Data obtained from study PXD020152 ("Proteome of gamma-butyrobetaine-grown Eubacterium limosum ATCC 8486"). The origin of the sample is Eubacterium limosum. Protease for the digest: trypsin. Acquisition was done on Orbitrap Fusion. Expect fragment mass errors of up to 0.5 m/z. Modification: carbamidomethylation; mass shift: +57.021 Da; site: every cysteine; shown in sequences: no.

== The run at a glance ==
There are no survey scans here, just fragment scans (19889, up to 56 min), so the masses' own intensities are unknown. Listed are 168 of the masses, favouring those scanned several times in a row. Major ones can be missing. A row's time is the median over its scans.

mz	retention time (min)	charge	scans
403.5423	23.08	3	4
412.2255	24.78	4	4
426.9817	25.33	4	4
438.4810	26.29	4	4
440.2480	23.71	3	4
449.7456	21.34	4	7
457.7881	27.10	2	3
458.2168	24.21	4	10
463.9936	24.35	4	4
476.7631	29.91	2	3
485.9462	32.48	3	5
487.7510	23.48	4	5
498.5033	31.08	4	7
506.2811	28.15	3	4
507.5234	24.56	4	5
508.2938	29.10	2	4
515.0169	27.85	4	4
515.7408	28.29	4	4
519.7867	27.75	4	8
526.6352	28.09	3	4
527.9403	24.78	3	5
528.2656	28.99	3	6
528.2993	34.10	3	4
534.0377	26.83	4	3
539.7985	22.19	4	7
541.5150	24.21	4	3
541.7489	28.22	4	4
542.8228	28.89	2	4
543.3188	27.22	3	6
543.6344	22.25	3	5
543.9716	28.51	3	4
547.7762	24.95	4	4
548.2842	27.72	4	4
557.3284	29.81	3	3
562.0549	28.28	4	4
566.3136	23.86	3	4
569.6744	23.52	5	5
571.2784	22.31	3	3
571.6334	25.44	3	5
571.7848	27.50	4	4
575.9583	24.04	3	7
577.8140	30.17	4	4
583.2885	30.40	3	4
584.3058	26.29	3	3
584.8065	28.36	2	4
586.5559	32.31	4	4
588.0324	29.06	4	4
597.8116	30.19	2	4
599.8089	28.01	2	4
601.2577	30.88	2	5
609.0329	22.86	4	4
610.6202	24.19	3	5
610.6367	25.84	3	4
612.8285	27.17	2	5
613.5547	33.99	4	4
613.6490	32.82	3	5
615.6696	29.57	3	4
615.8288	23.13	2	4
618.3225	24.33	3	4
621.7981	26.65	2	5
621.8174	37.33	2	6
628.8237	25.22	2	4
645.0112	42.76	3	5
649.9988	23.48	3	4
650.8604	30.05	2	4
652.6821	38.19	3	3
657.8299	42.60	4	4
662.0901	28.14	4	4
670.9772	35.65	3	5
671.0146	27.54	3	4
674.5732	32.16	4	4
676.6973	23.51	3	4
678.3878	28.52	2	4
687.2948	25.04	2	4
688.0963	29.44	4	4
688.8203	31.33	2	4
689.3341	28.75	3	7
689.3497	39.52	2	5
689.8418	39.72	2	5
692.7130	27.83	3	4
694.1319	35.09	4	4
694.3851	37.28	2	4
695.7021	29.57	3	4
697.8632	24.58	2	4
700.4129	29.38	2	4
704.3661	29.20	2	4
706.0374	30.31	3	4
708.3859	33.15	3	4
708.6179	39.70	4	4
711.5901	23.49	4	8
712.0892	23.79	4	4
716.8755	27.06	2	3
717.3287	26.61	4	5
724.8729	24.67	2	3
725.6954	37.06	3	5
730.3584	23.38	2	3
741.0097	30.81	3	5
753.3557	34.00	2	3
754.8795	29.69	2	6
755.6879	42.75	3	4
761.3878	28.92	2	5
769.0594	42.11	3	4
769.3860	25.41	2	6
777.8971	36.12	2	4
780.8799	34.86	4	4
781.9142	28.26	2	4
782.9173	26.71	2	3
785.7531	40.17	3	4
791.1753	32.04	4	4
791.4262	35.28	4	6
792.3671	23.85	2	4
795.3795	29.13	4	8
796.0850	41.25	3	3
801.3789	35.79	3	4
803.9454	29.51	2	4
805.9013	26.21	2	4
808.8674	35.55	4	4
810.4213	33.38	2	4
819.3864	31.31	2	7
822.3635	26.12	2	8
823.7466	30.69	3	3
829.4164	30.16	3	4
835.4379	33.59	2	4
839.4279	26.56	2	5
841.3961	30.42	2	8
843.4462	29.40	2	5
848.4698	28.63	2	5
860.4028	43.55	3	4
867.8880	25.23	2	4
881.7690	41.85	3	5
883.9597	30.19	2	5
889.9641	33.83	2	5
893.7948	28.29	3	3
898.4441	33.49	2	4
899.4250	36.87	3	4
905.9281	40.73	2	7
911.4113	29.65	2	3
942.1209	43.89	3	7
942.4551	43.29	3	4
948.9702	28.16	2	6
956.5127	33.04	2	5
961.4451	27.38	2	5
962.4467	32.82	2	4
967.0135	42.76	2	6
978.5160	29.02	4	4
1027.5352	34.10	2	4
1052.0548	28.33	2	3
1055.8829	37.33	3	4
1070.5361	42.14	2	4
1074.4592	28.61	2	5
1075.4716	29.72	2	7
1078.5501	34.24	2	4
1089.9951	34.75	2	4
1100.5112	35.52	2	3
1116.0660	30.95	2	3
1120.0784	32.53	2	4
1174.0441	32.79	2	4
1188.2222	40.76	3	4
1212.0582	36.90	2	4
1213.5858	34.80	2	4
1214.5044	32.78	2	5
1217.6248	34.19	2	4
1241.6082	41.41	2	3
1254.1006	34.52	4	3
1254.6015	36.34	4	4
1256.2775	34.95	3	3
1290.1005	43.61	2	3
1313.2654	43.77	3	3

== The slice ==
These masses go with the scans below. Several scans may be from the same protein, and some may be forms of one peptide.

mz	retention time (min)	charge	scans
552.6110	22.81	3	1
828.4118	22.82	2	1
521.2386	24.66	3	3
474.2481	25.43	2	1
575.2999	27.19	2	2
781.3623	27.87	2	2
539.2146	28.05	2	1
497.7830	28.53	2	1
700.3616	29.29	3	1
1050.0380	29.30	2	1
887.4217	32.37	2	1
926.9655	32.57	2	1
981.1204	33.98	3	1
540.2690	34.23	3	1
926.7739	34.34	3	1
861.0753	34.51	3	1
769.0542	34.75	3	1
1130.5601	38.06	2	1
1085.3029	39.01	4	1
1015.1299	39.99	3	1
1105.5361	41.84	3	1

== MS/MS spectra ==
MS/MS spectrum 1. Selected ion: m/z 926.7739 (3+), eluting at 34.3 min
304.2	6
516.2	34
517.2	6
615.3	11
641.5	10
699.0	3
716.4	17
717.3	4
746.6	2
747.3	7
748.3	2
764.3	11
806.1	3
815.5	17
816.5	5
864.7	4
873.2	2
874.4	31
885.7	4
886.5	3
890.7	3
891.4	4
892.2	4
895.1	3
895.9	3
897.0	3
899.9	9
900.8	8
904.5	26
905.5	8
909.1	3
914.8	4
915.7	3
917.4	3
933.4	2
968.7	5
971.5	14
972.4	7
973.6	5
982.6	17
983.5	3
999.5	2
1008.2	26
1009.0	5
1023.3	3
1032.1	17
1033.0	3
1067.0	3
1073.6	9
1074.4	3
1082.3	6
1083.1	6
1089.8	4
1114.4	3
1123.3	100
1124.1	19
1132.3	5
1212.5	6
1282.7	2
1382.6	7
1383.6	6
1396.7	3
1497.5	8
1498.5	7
What each peak is: y2 at 304.2; y4 at 516.2; y5 at 615.3; y6 at 716.4; y7 at 815.5; y9 at 971.5; y12++ at 641.5; y13 at 1396.7; y13++ at 699.0; y15++ at 806.1; y18++ at 1008.2; b8 at 764.3; b13 at 1382.6; b14 at 1497.5; b17++ at 904.5; b19++ at 982.6; b20++ at 1032.1; b8-NH3 at 747.3; b21-H2O++ at 1073.6; b22-H2O++ at 1123.3; y4 isotope at 517.2; y6 isotope at 717.3; b8-NH3 isotope at 748.3; y7 isotope at 816.5; y9 isotope at 972.4; b13 isotope at 1383.6; b14 isotope at 1498.5
What it could be: {"AGAESANYPFCTIDPNVGVVTVPDER": "99%"}
Protein: Ribosome-binding ATPase YchF (ychF, A0AAC9W4F8)

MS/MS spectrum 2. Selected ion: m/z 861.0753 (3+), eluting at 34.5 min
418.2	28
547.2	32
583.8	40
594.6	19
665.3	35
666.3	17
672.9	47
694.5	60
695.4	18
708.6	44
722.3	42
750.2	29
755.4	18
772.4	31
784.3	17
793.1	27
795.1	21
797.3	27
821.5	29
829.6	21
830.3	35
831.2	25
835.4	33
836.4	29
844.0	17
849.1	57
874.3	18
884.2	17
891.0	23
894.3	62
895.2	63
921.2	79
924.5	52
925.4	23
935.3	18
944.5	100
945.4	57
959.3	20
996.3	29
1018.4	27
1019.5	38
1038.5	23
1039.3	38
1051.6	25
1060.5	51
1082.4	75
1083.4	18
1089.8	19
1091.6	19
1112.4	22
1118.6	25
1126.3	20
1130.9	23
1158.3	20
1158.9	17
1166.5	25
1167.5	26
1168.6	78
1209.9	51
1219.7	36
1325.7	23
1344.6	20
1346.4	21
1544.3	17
What each peak is: y4 at 418.2; y5 at 547.2; y6 at 694.5; y8 at 924.5; y9 at 1038.5; y10 at 1166.5; y10++ at 583.8; y14++ at 793.1; y15++ at 821.5; b12 at 1344.6; b12++ at 672.9; b13++ at 708.6; b14++ at 772.4; b15++ at 829.6; b16++ at 895.2; b17++ at 944.5; b18++ at 1018.4; b19++ at 1082.4; b21++ at 1167.5; b7-H2O at 835.4; y6 isotope at 695.4; y8 isotope at 925.4
What it could be: {"DINPHLYSGEMSAQNMVFEGLTK": "99%"}
Protein: Nickel ABC transporter, nickel/metallophore periplasmic binding protein (B2M23_19525, A0AAC9QXG5)

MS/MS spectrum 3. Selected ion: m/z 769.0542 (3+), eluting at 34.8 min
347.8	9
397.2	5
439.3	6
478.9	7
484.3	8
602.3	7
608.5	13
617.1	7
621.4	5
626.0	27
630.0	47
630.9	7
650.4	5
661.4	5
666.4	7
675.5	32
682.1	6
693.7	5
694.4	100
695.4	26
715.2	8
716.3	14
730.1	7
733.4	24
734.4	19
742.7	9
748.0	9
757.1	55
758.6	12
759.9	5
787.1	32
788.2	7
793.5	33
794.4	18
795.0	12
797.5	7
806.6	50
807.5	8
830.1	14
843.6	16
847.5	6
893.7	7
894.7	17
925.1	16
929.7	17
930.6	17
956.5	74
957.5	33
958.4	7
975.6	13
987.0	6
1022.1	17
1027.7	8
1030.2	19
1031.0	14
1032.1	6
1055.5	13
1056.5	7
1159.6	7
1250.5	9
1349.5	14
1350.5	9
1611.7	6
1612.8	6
What each peak is: y4 at 484.3; y6 at 694.4; y6++ at 347.8; y7 at 793.5; y8 at 956.5; y8++ at 478.9; y9 at 1055.5; y10++ at 608.5; y12++ at 730.1; y13++ at 787.1; y14++ at 843.6; y15++ at 925.1; y16++ at 975.6; b6 at 733.4; b7 at 847.5; b10 at 1250.5; b10++ at 626.0; b11 at 1349.5; b11++ at 675.5; b12++ at 757.1; b13 at 1611.7; b13++ at 806.6; b4-H2O at 439.3; b5-H2O at 602.3; b6-NH3 at 716.3; b11-H2O++ at 666.4; b12-H2O++ at 748.0; b13-H2O++ at 797.5; b17-H2O++ at 1027.7; y6 isotope at 695.4; y7 isotope at 794.4; y8 isotope at 957.5; y9 isotope at 1056.5; b11 isotope at 1350.5; b13 isotope at 1612.8
What it could be: {"EILTYINDQCVYVPISYSK": "99%"}
Protein: Nickel ABC transporter, nickel/metallophore periplasmic binding protein (B2M23_19525, A0AAC9QXG5)

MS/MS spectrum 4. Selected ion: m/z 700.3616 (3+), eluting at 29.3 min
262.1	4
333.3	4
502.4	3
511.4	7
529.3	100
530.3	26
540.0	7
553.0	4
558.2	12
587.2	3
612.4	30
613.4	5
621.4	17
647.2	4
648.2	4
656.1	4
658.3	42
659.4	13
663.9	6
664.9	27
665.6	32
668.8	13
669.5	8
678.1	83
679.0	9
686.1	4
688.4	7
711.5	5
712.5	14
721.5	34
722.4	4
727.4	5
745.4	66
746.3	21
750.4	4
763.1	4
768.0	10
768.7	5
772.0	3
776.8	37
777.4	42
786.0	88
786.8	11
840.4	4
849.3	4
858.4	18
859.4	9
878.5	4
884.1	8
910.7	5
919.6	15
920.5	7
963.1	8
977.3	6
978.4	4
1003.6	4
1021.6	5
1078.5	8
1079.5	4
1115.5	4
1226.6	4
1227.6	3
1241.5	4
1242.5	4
What each peak is: y2 at 262.1; y3 at 333.3; y5 at 529.3; y6 at 658.3; y7 at 745.4; y8 at 858.4; y9 at 1021.6; b5 at 587.2; b8 at 878.5; b10 at 1078.5; b10++ at 540.0; b11 at 1241.5; b11++ at 621.4; b12++ at 678.1; b13++ at 721.5; b14++ at 786.0; b16++ at 884.1; b17++ at 919.6; b18++ at 963.1; y7-H2O at 727.4; y8-H2O at 840.4; b11-H2O++ at 612.4; b12-H2O++ at 668.8; b13-H2O++ at 712.5; b14-H2O++ at 776.8; y5 isotope at 530.3; y6 isotope at 659.4; y7 isotope at 746.3; y8 isotope at 859.4; b10 isotope at 1079.5
What it could be: {"KLESEGAYVTYLSEPVASR": "99%"}
Protein: Nickel ABC transporter, nickel/metallophore periplasmic binding protein (B2M23_19525, A0AAC9QXG5)

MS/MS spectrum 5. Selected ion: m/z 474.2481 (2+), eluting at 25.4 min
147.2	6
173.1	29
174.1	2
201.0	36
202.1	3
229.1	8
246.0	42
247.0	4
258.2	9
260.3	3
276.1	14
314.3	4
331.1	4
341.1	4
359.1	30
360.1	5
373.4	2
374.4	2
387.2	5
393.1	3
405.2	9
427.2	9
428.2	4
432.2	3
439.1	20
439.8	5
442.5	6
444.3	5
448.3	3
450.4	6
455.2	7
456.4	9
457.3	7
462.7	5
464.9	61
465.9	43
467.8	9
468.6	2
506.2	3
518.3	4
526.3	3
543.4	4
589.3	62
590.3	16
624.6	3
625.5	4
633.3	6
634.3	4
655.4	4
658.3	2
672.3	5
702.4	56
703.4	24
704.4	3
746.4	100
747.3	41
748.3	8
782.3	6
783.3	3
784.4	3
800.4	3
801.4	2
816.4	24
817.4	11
What each peak is: y1 at 147.2; y2 at 276.1; y3 at 405.2; y5 at 589.3; y6 at 702.4; y7 at 816.4; b2 at 246.0; b3 at 359.1; b5 at 543.4; b6 at 672.3; b7 at 801.4; y2-H2O at 258.2; y3-H2O at 387.2; b2-NH3 at 229.1; b3-H2O at 341.1; b4-NH3 at 455.2; b5-NH3 at 526.3; a3 at 331.1; precursor-H2O++ at 464.9; b3 isotope at 360.1; y5 isotope at 590.3; y6 isotope at 703.4; y7 isotope at 817.4
What it could be: {"MNILAEEK": "99%"}
Protein: Nickel ABC transporter, nickel/metallophore periplasmic binding protein (B2M23_19525, A0AAC9QXG5)

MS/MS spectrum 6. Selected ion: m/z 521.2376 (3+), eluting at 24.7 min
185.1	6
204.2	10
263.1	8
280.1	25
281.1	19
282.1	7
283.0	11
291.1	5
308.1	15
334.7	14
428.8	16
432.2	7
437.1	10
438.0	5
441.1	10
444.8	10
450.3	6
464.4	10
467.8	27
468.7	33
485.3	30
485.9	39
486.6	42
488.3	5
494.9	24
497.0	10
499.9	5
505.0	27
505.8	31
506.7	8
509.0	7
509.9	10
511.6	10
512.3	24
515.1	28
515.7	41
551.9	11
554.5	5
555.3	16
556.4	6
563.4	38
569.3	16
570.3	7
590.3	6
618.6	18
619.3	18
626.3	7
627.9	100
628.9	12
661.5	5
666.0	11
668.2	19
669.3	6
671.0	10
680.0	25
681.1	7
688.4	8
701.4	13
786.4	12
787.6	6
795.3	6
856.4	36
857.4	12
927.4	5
What each peak is: y2 at 204.2; y4 at 432.2; y5 at 569.3; y6 at 668.2; y6++ at 334.7; y8++ at 441.1; y9++ at 505.8; y10++ at 563.4; y11++ at 627.9; y12++ at 701.4; b2 at 308.1; b3 at 437.1; b6 at 795.3; b11++ at 680.0; b8-H2O++ at 488.3; a2 at 280.1; y5 isotope at 570.3; y6 isotope at 669.3
What it could be: {"CFEDENVVHVEGK": "99%"}
Protein: Ribosome-binding ATPase YchF (ychF, A0AAC9W4F8)

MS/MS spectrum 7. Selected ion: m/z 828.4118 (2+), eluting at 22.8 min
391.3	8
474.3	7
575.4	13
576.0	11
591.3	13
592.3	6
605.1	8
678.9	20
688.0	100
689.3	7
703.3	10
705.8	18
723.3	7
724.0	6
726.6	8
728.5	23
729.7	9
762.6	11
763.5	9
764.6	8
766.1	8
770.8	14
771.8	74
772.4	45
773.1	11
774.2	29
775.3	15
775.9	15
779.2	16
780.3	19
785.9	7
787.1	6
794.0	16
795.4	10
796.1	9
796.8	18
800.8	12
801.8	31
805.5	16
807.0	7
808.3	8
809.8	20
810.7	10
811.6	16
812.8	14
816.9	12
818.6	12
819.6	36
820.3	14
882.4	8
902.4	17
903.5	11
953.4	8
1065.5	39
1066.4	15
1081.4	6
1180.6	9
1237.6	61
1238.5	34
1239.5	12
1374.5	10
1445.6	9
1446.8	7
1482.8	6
What each peak is: y4 at 474.3; y5 at 575.4; y6 at 703.3; y7 at 774.2; y8 at 902.4; y9 at 1065.5; y10 at 1180.6; y11 at 1237.6; y12 at 1374.5; y12++ at 688.0; y13 at 1445.6; y13++ at 723.3; y14++ at 771.8; b6 at 591.3; b8 at 882.4; b9 at 953.4; b10 at 1081.4; a4 at 391.3; precursor-H2O++ at 819.6; b6 isotope at 592.3; y7 isotope at 775.3; y8 isotope at 903.5; y9 isotope at 1066.4; y11 isotope at 1238.5; y13 isotope at 1446.8
What it could be: {"IPAHGDYQAQTGLER": "99%"}
Protein: Nickel ABC transporter, nickel/metallophore periplasmic binding protein (B2M23_19525, A0AAC9QXG5)

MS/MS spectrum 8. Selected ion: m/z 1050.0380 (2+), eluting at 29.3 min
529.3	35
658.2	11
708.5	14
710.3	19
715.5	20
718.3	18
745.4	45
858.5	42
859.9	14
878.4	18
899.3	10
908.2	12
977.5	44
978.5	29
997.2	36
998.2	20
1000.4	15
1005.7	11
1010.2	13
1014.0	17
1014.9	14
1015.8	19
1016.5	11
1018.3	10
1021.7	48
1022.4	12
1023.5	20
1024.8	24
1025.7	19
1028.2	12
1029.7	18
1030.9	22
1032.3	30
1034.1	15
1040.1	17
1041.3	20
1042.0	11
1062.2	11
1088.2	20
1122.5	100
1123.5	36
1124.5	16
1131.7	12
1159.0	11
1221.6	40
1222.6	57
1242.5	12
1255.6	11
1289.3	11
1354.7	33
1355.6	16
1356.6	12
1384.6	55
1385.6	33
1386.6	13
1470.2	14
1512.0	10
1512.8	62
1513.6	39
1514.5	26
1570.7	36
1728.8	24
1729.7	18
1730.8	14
The same neutral mass as scan 4, at another charge and at about the same time. The peaks in common include that scan's b8, y5, y6, y7, y8 and y9.
What each peak is: y5 at 529.3; y6 at 658.2; y7 at 745.4; y8 at 858.5; y9 at 1021.7; y10 at 1122.5; y11 at 1221.6; y12 at 1384.6; y14 at 1512.8; y16 at 1728.8; b7 at 715.5; b8 at 878.4; b9 at 977.5; b12 at 1354.7; b14 at 1570.7; b9 isotope at 978.5; y10 isotope at 1123.5; b12 isotope at 1355.6; y12 isotope at 1385.6; y14 isotope at 1513.6; y16 isotope at 1729.7
What it could be: {"KLESEGAYVTYLSEPVASR": "99%"}
Protein: Nickel ABC transporter, nickel/metallophore periplasmic binding protein (B2M23_19525, A0AAC9QXG5)

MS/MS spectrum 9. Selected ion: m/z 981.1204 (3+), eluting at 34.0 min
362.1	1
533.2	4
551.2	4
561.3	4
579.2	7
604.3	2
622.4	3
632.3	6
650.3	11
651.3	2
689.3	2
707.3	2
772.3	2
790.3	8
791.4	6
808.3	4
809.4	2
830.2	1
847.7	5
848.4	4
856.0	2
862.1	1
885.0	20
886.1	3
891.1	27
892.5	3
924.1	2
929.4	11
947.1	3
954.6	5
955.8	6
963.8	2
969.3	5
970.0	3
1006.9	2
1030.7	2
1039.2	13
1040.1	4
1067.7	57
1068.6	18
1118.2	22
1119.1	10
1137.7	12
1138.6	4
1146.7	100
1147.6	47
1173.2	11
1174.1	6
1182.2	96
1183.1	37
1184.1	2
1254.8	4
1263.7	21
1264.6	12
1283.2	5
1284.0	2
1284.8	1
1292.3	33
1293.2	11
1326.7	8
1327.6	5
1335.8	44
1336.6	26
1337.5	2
What each peak is: y17++ at 1039.2; y18++ at 1067.7; y19++ at 1118.2; y20++ at 1146.7; y21++ at 1182.2; y22++ at 1263.7; y23++ at 1292.3; y24++ at 1335.8; y24+++ at 891.1; b6 at 579.2; b7 at 650.3; b8 at 707.3; b9 at 808.3; y20-H2O++ at 1137.7; y21-H2O++ at 1173.2; y23-H2O++ at 1283.2; y24-H2O++ at 1326.7; b6-H2O at 561.3; b7-H2O at 632.3; b9-H2O at 790.3; a6 at 551.2; b7 isotope at 651.3; b9 isotope at 809.4
What it could be: {"DGVSGYAGTGPWVLAEHEDNQYATFTR": "99%"}
Protein: Nickel ABC transporter, nickel/metallophore periplasmic binding protein (B2M23_19525, A0AAC9QXG5)

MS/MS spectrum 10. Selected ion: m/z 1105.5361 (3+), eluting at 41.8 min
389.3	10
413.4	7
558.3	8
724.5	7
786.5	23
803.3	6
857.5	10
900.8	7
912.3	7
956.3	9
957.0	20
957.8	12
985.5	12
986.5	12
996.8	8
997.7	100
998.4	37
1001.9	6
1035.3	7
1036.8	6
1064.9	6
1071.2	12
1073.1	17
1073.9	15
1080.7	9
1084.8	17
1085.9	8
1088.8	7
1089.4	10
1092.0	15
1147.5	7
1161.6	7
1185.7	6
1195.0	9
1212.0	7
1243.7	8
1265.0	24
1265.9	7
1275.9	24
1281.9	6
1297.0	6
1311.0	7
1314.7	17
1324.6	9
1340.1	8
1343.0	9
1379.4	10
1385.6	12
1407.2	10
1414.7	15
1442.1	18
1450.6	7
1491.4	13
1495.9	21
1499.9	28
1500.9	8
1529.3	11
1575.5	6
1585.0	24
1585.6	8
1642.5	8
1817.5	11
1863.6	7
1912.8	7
What each peak is: y6 at 558.3; y8 at 786.5; y9 at 857.5; y10 at 985.5; y12 at 1185.7; y13 at 1314.7; y14 at 1385.6; y26++ at 1340.1; b3 at 389.3; b23++ at 1265.0; b25++ at 1379.4; b26++ at 1414.7; b28++ at 1499.9; b30++ at 1585.0; y11-H2O at 1080.7; b17-NH3 at 1912.8
What it could be: {"CEVTFSYNSQNAQEGTIAESIQADLAAVGIK": "90%"}
Protein: Nickel ABC transporter, nickel/metallophore periplasmic binding protein (B2M23_19525, A0AAC9QXG5)

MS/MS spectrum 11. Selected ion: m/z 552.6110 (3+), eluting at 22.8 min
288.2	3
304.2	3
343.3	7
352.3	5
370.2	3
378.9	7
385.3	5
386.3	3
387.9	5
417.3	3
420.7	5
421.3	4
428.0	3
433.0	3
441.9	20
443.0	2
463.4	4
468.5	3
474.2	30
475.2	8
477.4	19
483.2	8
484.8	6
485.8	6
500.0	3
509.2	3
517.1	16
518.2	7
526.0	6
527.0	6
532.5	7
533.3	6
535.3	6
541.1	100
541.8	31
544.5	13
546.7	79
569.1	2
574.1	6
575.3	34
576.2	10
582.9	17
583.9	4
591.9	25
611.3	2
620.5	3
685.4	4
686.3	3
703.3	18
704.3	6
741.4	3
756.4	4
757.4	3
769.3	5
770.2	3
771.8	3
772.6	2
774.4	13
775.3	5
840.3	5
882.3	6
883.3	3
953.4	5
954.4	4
Same neutral mass as scan 7, at another charge and at about the same time. Recurring here: that scan's b8, b9, y4, y5, y6, y7 and y14++.
What each peak is: y2 at 304.2; y3 at 417.3; y4 at 474.2; y5 at 575.3; y6 at 703.3; y7 at 774.4; y14++ at 771.8; b8 at 882.3; b8++ at 441.9; b9 at 953.4; b9++ at 477.4; b10++ at 541.1; b11++ at 591.9; b14++ at 741.4; b11-H2O++ at 582.9; precursor-H2O+++ at 546.7; y4 isotope at 475.2; y5 isotope at 576.2; y6 isotope at 704.3; y7 isotope at 775.3; b8 isotope at 883.3; b9 isotope at 954.4
What it could be: {"IPAHGDYQAQTGLER": "99%"}
Protein: Nickel ABC transporter, nickel/metallophore periplasmic binding protein (B2M23_19525, A0AAC9QXG5)

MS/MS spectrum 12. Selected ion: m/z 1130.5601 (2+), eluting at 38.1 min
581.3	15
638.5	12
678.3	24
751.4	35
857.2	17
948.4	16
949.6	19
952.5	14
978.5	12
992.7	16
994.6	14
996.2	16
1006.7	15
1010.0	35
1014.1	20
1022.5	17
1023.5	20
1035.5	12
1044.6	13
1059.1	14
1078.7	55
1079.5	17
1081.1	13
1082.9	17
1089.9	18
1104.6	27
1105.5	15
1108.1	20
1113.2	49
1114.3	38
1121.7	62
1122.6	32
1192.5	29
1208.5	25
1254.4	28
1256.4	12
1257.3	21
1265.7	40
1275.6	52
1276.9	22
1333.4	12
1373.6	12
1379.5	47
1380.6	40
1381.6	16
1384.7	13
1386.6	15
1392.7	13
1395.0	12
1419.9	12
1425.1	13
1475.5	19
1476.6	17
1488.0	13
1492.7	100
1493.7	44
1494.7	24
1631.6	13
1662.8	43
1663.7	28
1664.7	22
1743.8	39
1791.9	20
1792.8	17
What each peak is: y6 at 678.3; y9 at 992.7; y11 at 1208.5; y12 at 1265.7; y13 at 1379.5; y14 at 1492.7; y16 at 1662.8; y17 at 1791.9; y19++ at 1010.0; b5-NH3 at 581.3; b6-NH3 at 638.5; b7-NH3 at 751.4; b9-NH3 at 978.5; b10-NH3 at 1035.5; precursor-H2O++ at 1121.7; y13 isotope at 1380.6; y14 isotope at 1493.7; y16 isotope at 1663.7; y17 isotope at 1792.8
What it could be: {"QNIIEGILNGSEDQADTLMAK": "99%"}
Protein: Nickel ABC transporter, nickel/metallophore periplasmic binding protein (B2M23_19525, A0AAC9QXG5)

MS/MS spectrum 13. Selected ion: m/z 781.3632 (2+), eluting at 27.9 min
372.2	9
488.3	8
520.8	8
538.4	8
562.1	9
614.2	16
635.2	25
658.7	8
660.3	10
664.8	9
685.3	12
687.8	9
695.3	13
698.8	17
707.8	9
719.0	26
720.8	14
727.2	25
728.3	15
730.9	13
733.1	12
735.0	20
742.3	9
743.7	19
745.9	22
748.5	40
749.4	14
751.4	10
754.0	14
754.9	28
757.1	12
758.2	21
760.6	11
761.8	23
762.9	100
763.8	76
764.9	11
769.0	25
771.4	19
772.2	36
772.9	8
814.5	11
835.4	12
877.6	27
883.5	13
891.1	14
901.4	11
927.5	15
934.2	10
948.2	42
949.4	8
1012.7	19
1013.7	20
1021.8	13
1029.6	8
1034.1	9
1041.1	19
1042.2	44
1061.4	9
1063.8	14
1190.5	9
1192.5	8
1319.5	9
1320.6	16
What each peak is: y5 at 635.2; y6 at 748.5; y8 at 948.2; y9 at 1061.4; y10 at 1190.5; y11 at 1319.5; y11++ at 660.3; b3 at 372.2; b5 at 614.2; b6 at 685.3; b8 at 927.5; b9 at 1042.2; precursor-H2O++ at 772.2; y6 isotope at 749.4; y8 isotope at 949.4
What it could be: {"IEEEIAELDDEEK": "99%"}
Protein: Ribosome-binding ATPase YchF (ychF, A0AAC9W4F8)

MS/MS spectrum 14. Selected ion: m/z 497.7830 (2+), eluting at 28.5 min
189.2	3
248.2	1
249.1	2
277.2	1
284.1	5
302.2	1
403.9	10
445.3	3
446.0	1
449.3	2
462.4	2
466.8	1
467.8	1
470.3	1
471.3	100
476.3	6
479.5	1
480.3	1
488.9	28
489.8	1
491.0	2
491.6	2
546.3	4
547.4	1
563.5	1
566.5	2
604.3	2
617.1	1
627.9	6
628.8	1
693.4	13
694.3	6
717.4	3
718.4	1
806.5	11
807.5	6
What each peak is: y2 at 248.2; y6 at 693.4; y7 at 806.5; y7++ at 403.9; b2 at 189.2; b4 at 449.3; y8-H2O++ at 445.3; b3-H2O at 284.1; precursor-H2O++ at 488.9; y6 isotope at 694.3; y7 isotope at 807.5
What it could be: {"STIFNAITK": "99%"}
Protein: Ribosome-binding ATPase YchF (ychF, A0AAC9W4F8)

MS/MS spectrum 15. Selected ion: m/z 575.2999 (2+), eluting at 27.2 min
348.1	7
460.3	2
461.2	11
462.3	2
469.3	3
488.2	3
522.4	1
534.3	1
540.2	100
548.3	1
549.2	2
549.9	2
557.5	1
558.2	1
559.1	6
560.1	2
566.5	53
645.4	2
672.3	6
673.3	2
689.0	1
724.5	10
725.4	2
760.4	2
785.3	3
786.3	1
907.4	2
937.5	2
What each peak is: y3 at 348.1; y4 at 461.2; y6 at 645.4; b4-NH3 at 488.2; b5-NH3 at 559.1; b6-NH3 at 672.3; b7-NH3 at 785.3; precursor-H2O++ at 566.5; y4 isotope at 462.3; b5-NH3 isotope at 560.1; b6-NH3 isotope at 673.3; b7-NH3 isotope at 786.3
What it could be: {"QNFDAIISNK": "99%"}
Protein: Nickel ABC transporter, nickel/metallophore periplasmic binding protein (B2M23_19525, A0AAC9QXG5)

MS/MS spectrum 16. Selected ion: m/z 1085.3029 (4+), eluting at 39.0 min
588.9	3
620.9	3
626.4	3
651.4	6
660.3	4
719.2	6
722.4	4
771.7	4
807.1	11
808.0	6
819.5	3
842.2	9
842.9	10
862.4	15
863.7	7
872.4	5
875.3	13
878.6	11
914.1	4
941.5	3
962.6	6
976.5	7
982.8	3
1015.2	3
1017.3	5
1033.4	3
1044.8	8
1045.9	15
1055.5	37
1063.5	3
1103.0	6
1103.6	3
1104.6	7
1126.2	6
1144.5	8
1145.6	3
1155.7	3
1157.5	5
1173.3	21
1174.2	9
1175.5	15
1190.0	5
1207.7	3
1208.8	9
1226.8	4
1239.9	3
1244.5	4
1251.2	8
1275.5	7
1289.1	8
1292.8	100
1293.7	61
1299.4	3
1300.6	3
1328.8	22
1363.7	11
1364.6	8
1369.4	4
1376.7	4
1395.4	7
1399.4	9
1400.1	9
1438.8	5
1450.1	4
What each peak is: nothing assigned
What it could be: no confident match

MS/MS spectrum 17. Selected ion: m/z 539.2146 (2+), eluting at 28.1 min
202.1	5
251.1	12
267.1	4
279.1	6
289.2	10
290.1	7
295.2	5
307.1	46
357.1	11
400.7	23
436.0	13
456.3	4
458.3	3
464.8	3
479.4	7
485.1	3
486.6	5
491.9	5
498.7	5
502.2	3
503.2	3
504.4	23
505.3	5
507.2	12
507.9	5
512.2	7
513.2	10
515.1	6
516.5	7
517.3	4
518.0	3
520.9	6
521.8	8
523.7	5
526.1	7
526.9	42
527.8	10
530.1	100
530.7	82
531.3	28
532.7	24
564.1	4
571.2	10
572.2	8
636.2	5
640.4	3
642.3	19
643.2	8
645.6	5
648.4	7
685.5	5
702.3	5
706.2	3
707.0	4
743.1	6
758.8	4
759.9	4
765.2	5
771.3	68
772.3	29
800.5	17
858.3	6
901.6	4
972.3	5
What each peak is: y3 at 307.1; y4 at 436.0; y5 at 507.2; y6 at 636.2; b2 at 295.2; b4 at 571.2; b5 at 642.3; b6 at 771.3; b7 at 858.3; b8 at 972.3; y2-H2O at 202.1; y7-H2O at 765.2; a2 at 267.1; precursor-H2O++ at 530.1; b5 isotope at 643.2; b6 isotope at 772.3
What it could be: {"MYFEAESNS": "99%"}
Protein: Nickel ABC transporter, nickel/metallophore periplasmic binding protein (B2M23_19525, A0AAC9QXG5)

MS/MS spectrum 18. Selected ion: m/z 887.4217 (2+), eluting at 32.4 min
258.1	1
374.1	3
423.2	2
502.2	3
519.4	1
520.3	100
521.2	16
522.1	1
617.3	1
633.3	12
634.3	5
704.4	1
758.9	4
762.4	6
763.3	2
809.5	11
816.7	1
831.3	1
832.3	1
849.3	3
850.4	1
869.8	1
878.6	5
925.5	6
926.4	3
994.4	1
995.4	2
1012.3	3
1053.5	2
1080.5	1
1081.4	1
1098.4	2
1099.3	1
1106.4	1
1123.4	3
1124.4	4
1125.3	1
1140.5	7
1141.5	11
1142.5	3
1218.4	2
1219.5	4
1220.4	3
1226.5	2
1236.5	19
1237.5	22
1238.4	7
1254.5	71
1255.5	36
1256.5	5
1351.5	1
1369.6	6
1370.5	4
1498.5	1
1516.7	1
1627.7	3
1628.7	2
What each peak is: y4 at 520.3; y5 at 633.3; y6 at 762.4; y7 at 925.5; y8 at 1053.5; y9 at 1140.5; y11 at 1369.6; y12++ at 758.9; y13++ at 809.5; b8 at 849.3; b9 at 1012.3; b10 at 1141.5; b11 at 1254.5; b14 at 1627.7; b8-H2O at 831.3; b9-H2O at 994.4; b10-NH3 at 1124.4; b11-H2O at 1236.5; b11-NH3 at 1237.5; precursor-H2O++ at 878.6; y4 isotope at 521.2; y6 isotope at 763.3; b8 isotope at 850.4; y7 isotope at 926.4; b10-NH3 isotope at 1125.3; b10 isotope at 1142.5; y11 isotope at 1370.5; b14 isotope at 1628.7
What it could be: {"GVTFNDSQYEIPFEK": "99%"}
Protein: Nickel ABC transporter, nickel/metallophore periplasmic binding protein (B2M23_19525, A0AAC9QXG5)

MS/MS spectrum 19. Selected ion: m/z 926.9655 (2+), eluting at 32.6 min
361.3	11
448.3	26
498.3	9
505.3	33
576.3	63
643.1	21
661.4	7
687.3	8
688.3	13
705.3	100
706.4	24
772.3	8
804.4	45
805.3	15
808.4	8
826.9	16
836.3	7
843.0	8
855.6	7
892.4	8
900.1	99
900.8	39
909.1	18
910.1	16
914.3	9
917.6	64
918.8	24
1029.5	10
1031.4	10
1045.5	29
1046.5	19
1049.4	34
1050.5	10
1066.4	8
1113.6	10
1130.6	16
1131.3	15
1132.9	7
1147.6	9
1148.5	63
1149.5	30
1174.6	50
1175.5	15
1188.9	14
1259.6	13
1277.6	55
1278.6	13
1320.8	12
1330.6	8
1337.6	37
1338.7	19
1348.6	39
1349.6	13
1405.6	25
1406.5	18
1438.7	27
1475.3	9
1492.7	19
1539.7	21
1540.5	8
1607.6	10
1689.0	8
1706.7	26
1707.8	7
What each peak is: y3 at 361.3; y4 at 448.3; y5 at 505.3; y6 at 576.3; y7 at 705.3; y8 at 804.4; y10 at 1045.5; y11 at 1174.6; y12 at 1337.6; y13 at 1438.7; y14 at 1539.7; y15++ at 826.9; b7 at 808.4; b9 at 1049.4; b10 at 1148.5; b11 at 1277.6; b12 at 1348.6; b13 at 1405.6; b14 at 1492.7; b15 at 1607.6; b16 at 1706.7; y7-H2O at 687.3; y7-NH3 at 688.3; b5-H2O at 498.3; b6-H2O at 661.4; b9-H2O at 1031.4; b10-H2O at 1130.6; b11-H2O at 1259.6; b12-H2O at 1330.6; y7 isotope at 706.4; y8 isotope at 805.3; y10 isotope at 1046.5; b9 isotope at 1050.5; b10 isotope at 1149.5; y11 isotope at 1175.5; b11 isotope at 1278.6; y12 isotope at 1338.7; b12 isotope at 1349.6; b13 isotope at 1406.5; y14 isotope at 1540.5; b16 isotope at 1707.8
What it could be: {"AEITTYEQLVEAGSDVK": "99%"}
Protein: Ribosome-binding ATPase YchF (ychF, A0AAC9W4F8)

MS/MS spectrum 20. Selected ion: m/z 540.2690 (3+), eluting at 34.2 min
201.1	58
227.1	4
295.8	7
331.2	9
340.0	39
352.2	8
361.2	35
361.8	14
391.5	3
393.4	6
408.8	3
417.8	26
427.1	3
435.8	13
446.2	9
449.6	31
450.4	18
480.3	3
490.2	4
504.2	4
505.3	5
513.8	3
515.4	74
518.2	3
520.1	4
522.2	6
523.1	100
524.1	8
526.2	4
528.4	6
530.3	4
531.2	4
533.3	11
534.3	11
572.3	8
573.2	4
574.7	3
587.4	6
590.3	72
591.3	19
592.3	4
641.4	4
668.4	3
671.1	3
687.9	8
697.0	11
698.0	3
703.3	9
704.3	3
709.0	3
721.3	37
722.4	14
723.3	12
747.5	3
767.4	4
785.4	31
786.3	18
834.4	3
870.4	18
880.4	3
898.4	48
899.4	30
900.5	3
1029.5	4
What each peak is: y3 at 331.2; y4 at 446.2; y5 at 533.3; y6 at 590.3; y7 at 721.3; y7++ at 361.2; y8 at 834.4; y8++ at 417.8; y11++ at 574.7; y13++ at 697.0; b2 at 227.1; b7 at 785.4; b8 at 898.4; b8++ at 449.6; b9 at 1029.5; b9++ at 515.4; b11++ at 587.4; y6-H2O at 572.3; y7-H2O at 703.3; y13-H2O++ at 687.9; b7-H2O at 767.4; y6-H2O isotope at 573.2; y6 isotope at 591.3; y7 isotope at 722.4; b7 isotope at 786.3; b8 isotope at 899.4
What it could be: {"LLDEAGWIMGSDGVR": "99%"}
Protein: Nickel ABC transporter, nickel/metallophore periplasmic binding protein (B2M23_19525, A0AAC9QXG5)

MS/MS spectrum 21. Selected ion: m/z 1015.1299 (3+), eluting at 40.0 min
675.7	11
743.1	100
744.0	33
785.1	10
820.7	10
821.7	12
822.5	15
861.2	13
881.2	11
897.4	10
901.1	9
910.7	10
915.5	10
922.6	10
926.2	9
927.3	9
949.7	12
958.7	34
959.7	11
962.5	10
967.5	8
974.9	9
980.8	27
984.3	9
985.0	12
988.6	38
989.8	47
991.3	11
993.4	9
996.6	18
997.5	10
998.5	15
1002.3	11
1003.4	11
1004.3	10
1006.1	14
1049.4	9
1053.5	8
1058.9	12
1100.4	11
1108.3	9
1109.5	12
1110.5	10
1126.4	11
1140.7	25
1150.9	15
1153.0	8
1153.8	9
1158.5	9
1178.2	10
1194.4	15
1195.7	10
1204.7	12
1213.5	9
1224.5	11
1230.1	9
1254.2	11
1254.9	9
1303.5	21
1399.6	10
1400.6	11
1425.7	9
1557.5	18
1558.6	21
What each peak is: y9 at 1109.5; y10 at 1224.5; y12++ at 743.1; y16++ at 958.7; b8 at 926.2; b10 at 1126.4; b11 at 1213.5; b12 at 1399.6; b14 at 1557.5; b22++ at 1254.2; y9 isotope at 1110.5; b12 isotope at 1400.6; b14 isotope at 1558.6
What it could be: {"SGDFDLQYSLSWGTPYDPQSYVSSWR at M+2": "75%"}
Protein: Nickel ABC transporter, nickel/metallophore periplasmic binding protein (B2M23_19525, A0AAC9QXG5), if the peptide is right

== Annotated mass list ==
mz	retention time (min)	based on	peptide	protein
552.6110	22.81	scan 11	IPAHGDYQAQTGLER	Nickel ABC transporter, nickel/metallophore periplasmic binding protein (A0AAC9QXG5)
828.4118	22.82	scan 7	IPAHGDYQAQTGLER	Nickel ABC transporter, nickel/metallophore periplasmic binding protein (A0AAC9QXG5)
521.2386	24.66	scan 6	CFEDENVVHVEGK	ychF
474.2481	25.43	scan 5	MNILAEEK	Nickel ABC transporter, nickel/metallophore periplasmic binding protein (A0AAC9QXG5)
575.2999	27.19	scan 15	QNFDAIISNK	Nickel ABC transporter, nickel/metallophore periplasmic binding protein (A0AAC9QXG5)
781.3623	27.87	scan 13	IEEEIAELDDEEK	ychF
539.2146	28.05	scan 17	MYFEAESNS	Nickel ABC transporter, nickel/metallophore periplasmic binding protein (A0AAC9QXG5)
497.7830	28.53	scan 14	STIFNAITK	ychF
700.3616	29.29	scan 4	KLESEGAYVTYLSEPVASR	Nickel ABC transporter, nickel/metallophore periplasmic binding protein (A0AAC9QXG5)
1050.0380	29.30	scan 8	KLESEGAYVTYLSEPVASR	Nickel ABC transporter, nickel/metallophore periplasmic binding protein (A0AAC9QXG5)
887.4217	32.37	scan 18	GVTFNDSQYEIPFEK	Nickel ABC transporter, nickel/metallophore periplasmic binding protein (A0AAC9QXG5)
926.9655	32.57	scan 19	AEITTYEQLVEAGSDVK	ychF
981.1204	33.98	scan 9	DGVSGYAGTGPWVLAEHEDNQYATFTR	Nickel ABC transporter, nickel/metallophore periplasmic binding protein (A0AAC9QXG5)
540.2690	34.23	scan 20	LLDEAGWIMGSDGVR	Nickel ABC transporter, nickel/metallophore periplasmic binding protein (A0AAC9QXG5)
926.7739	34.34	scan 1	AGAESANYPFCTIDPNVGVVTVPDER	ychF
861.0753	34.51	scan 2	DINPHLYSGEMSAQNMVFEGLTK	Nickel ABC transporter, nickel/metallophore periplasmic binding protein (A0AAC9QXG5)
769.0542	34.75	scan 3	EILTYINDQCVYVPISYSK	Nickel ABC transporter, nickel/metallophore periplasmic binding protein (A0AAC9QXG5)
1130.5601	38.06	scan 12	QNIIEGILNGSEDQADTLMAK	Nickel ABC transporter, nickel/metallophore periplasmic binding protein (A0AAC9QXG5)
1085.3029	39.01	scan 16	unknown	-
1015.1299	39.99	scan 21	SGDFDLQYSLSWGTPYDPQSYVSSWR at M+2 (uncertain)	Nickel ABC transporter, nickel/metallophore periplasmic binding protein (A0AAC9QXG5), if the peptide is right
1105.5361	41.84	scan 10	CEVTFSYNSQNAQEGTIAESIQADLAAVGIK	Nickel ABC transporter, nickel/metallophore periplasmic binding protein (A0AAC9QXG5)

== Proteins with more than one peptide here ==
- Scans 1, 6, 13, 14 and 19: 5 peptides of Ribosome-binding ATPase YchF (ychF, A0AAC9W4F8). These scans cover residues 14-48, 104-116, 238-250 and 317-333 of its 361 residues.
- Scans 2, 3, 4, 5, 7, 8, 9, 10, 11, 12, 15, 17, 18 and 20: 12 peptides of Nickel ABC transporter, nickel/metallophore periplasmic binding protein (B2M23_19525, A0AAC9QXG5). These scans cover residues 47-69, 115-124, 183-209, 261-279, 306-326, 348-362, 369-407, 442-456, 482-500 and 511-534 of its 534 residues. Scan 21 may belong here too.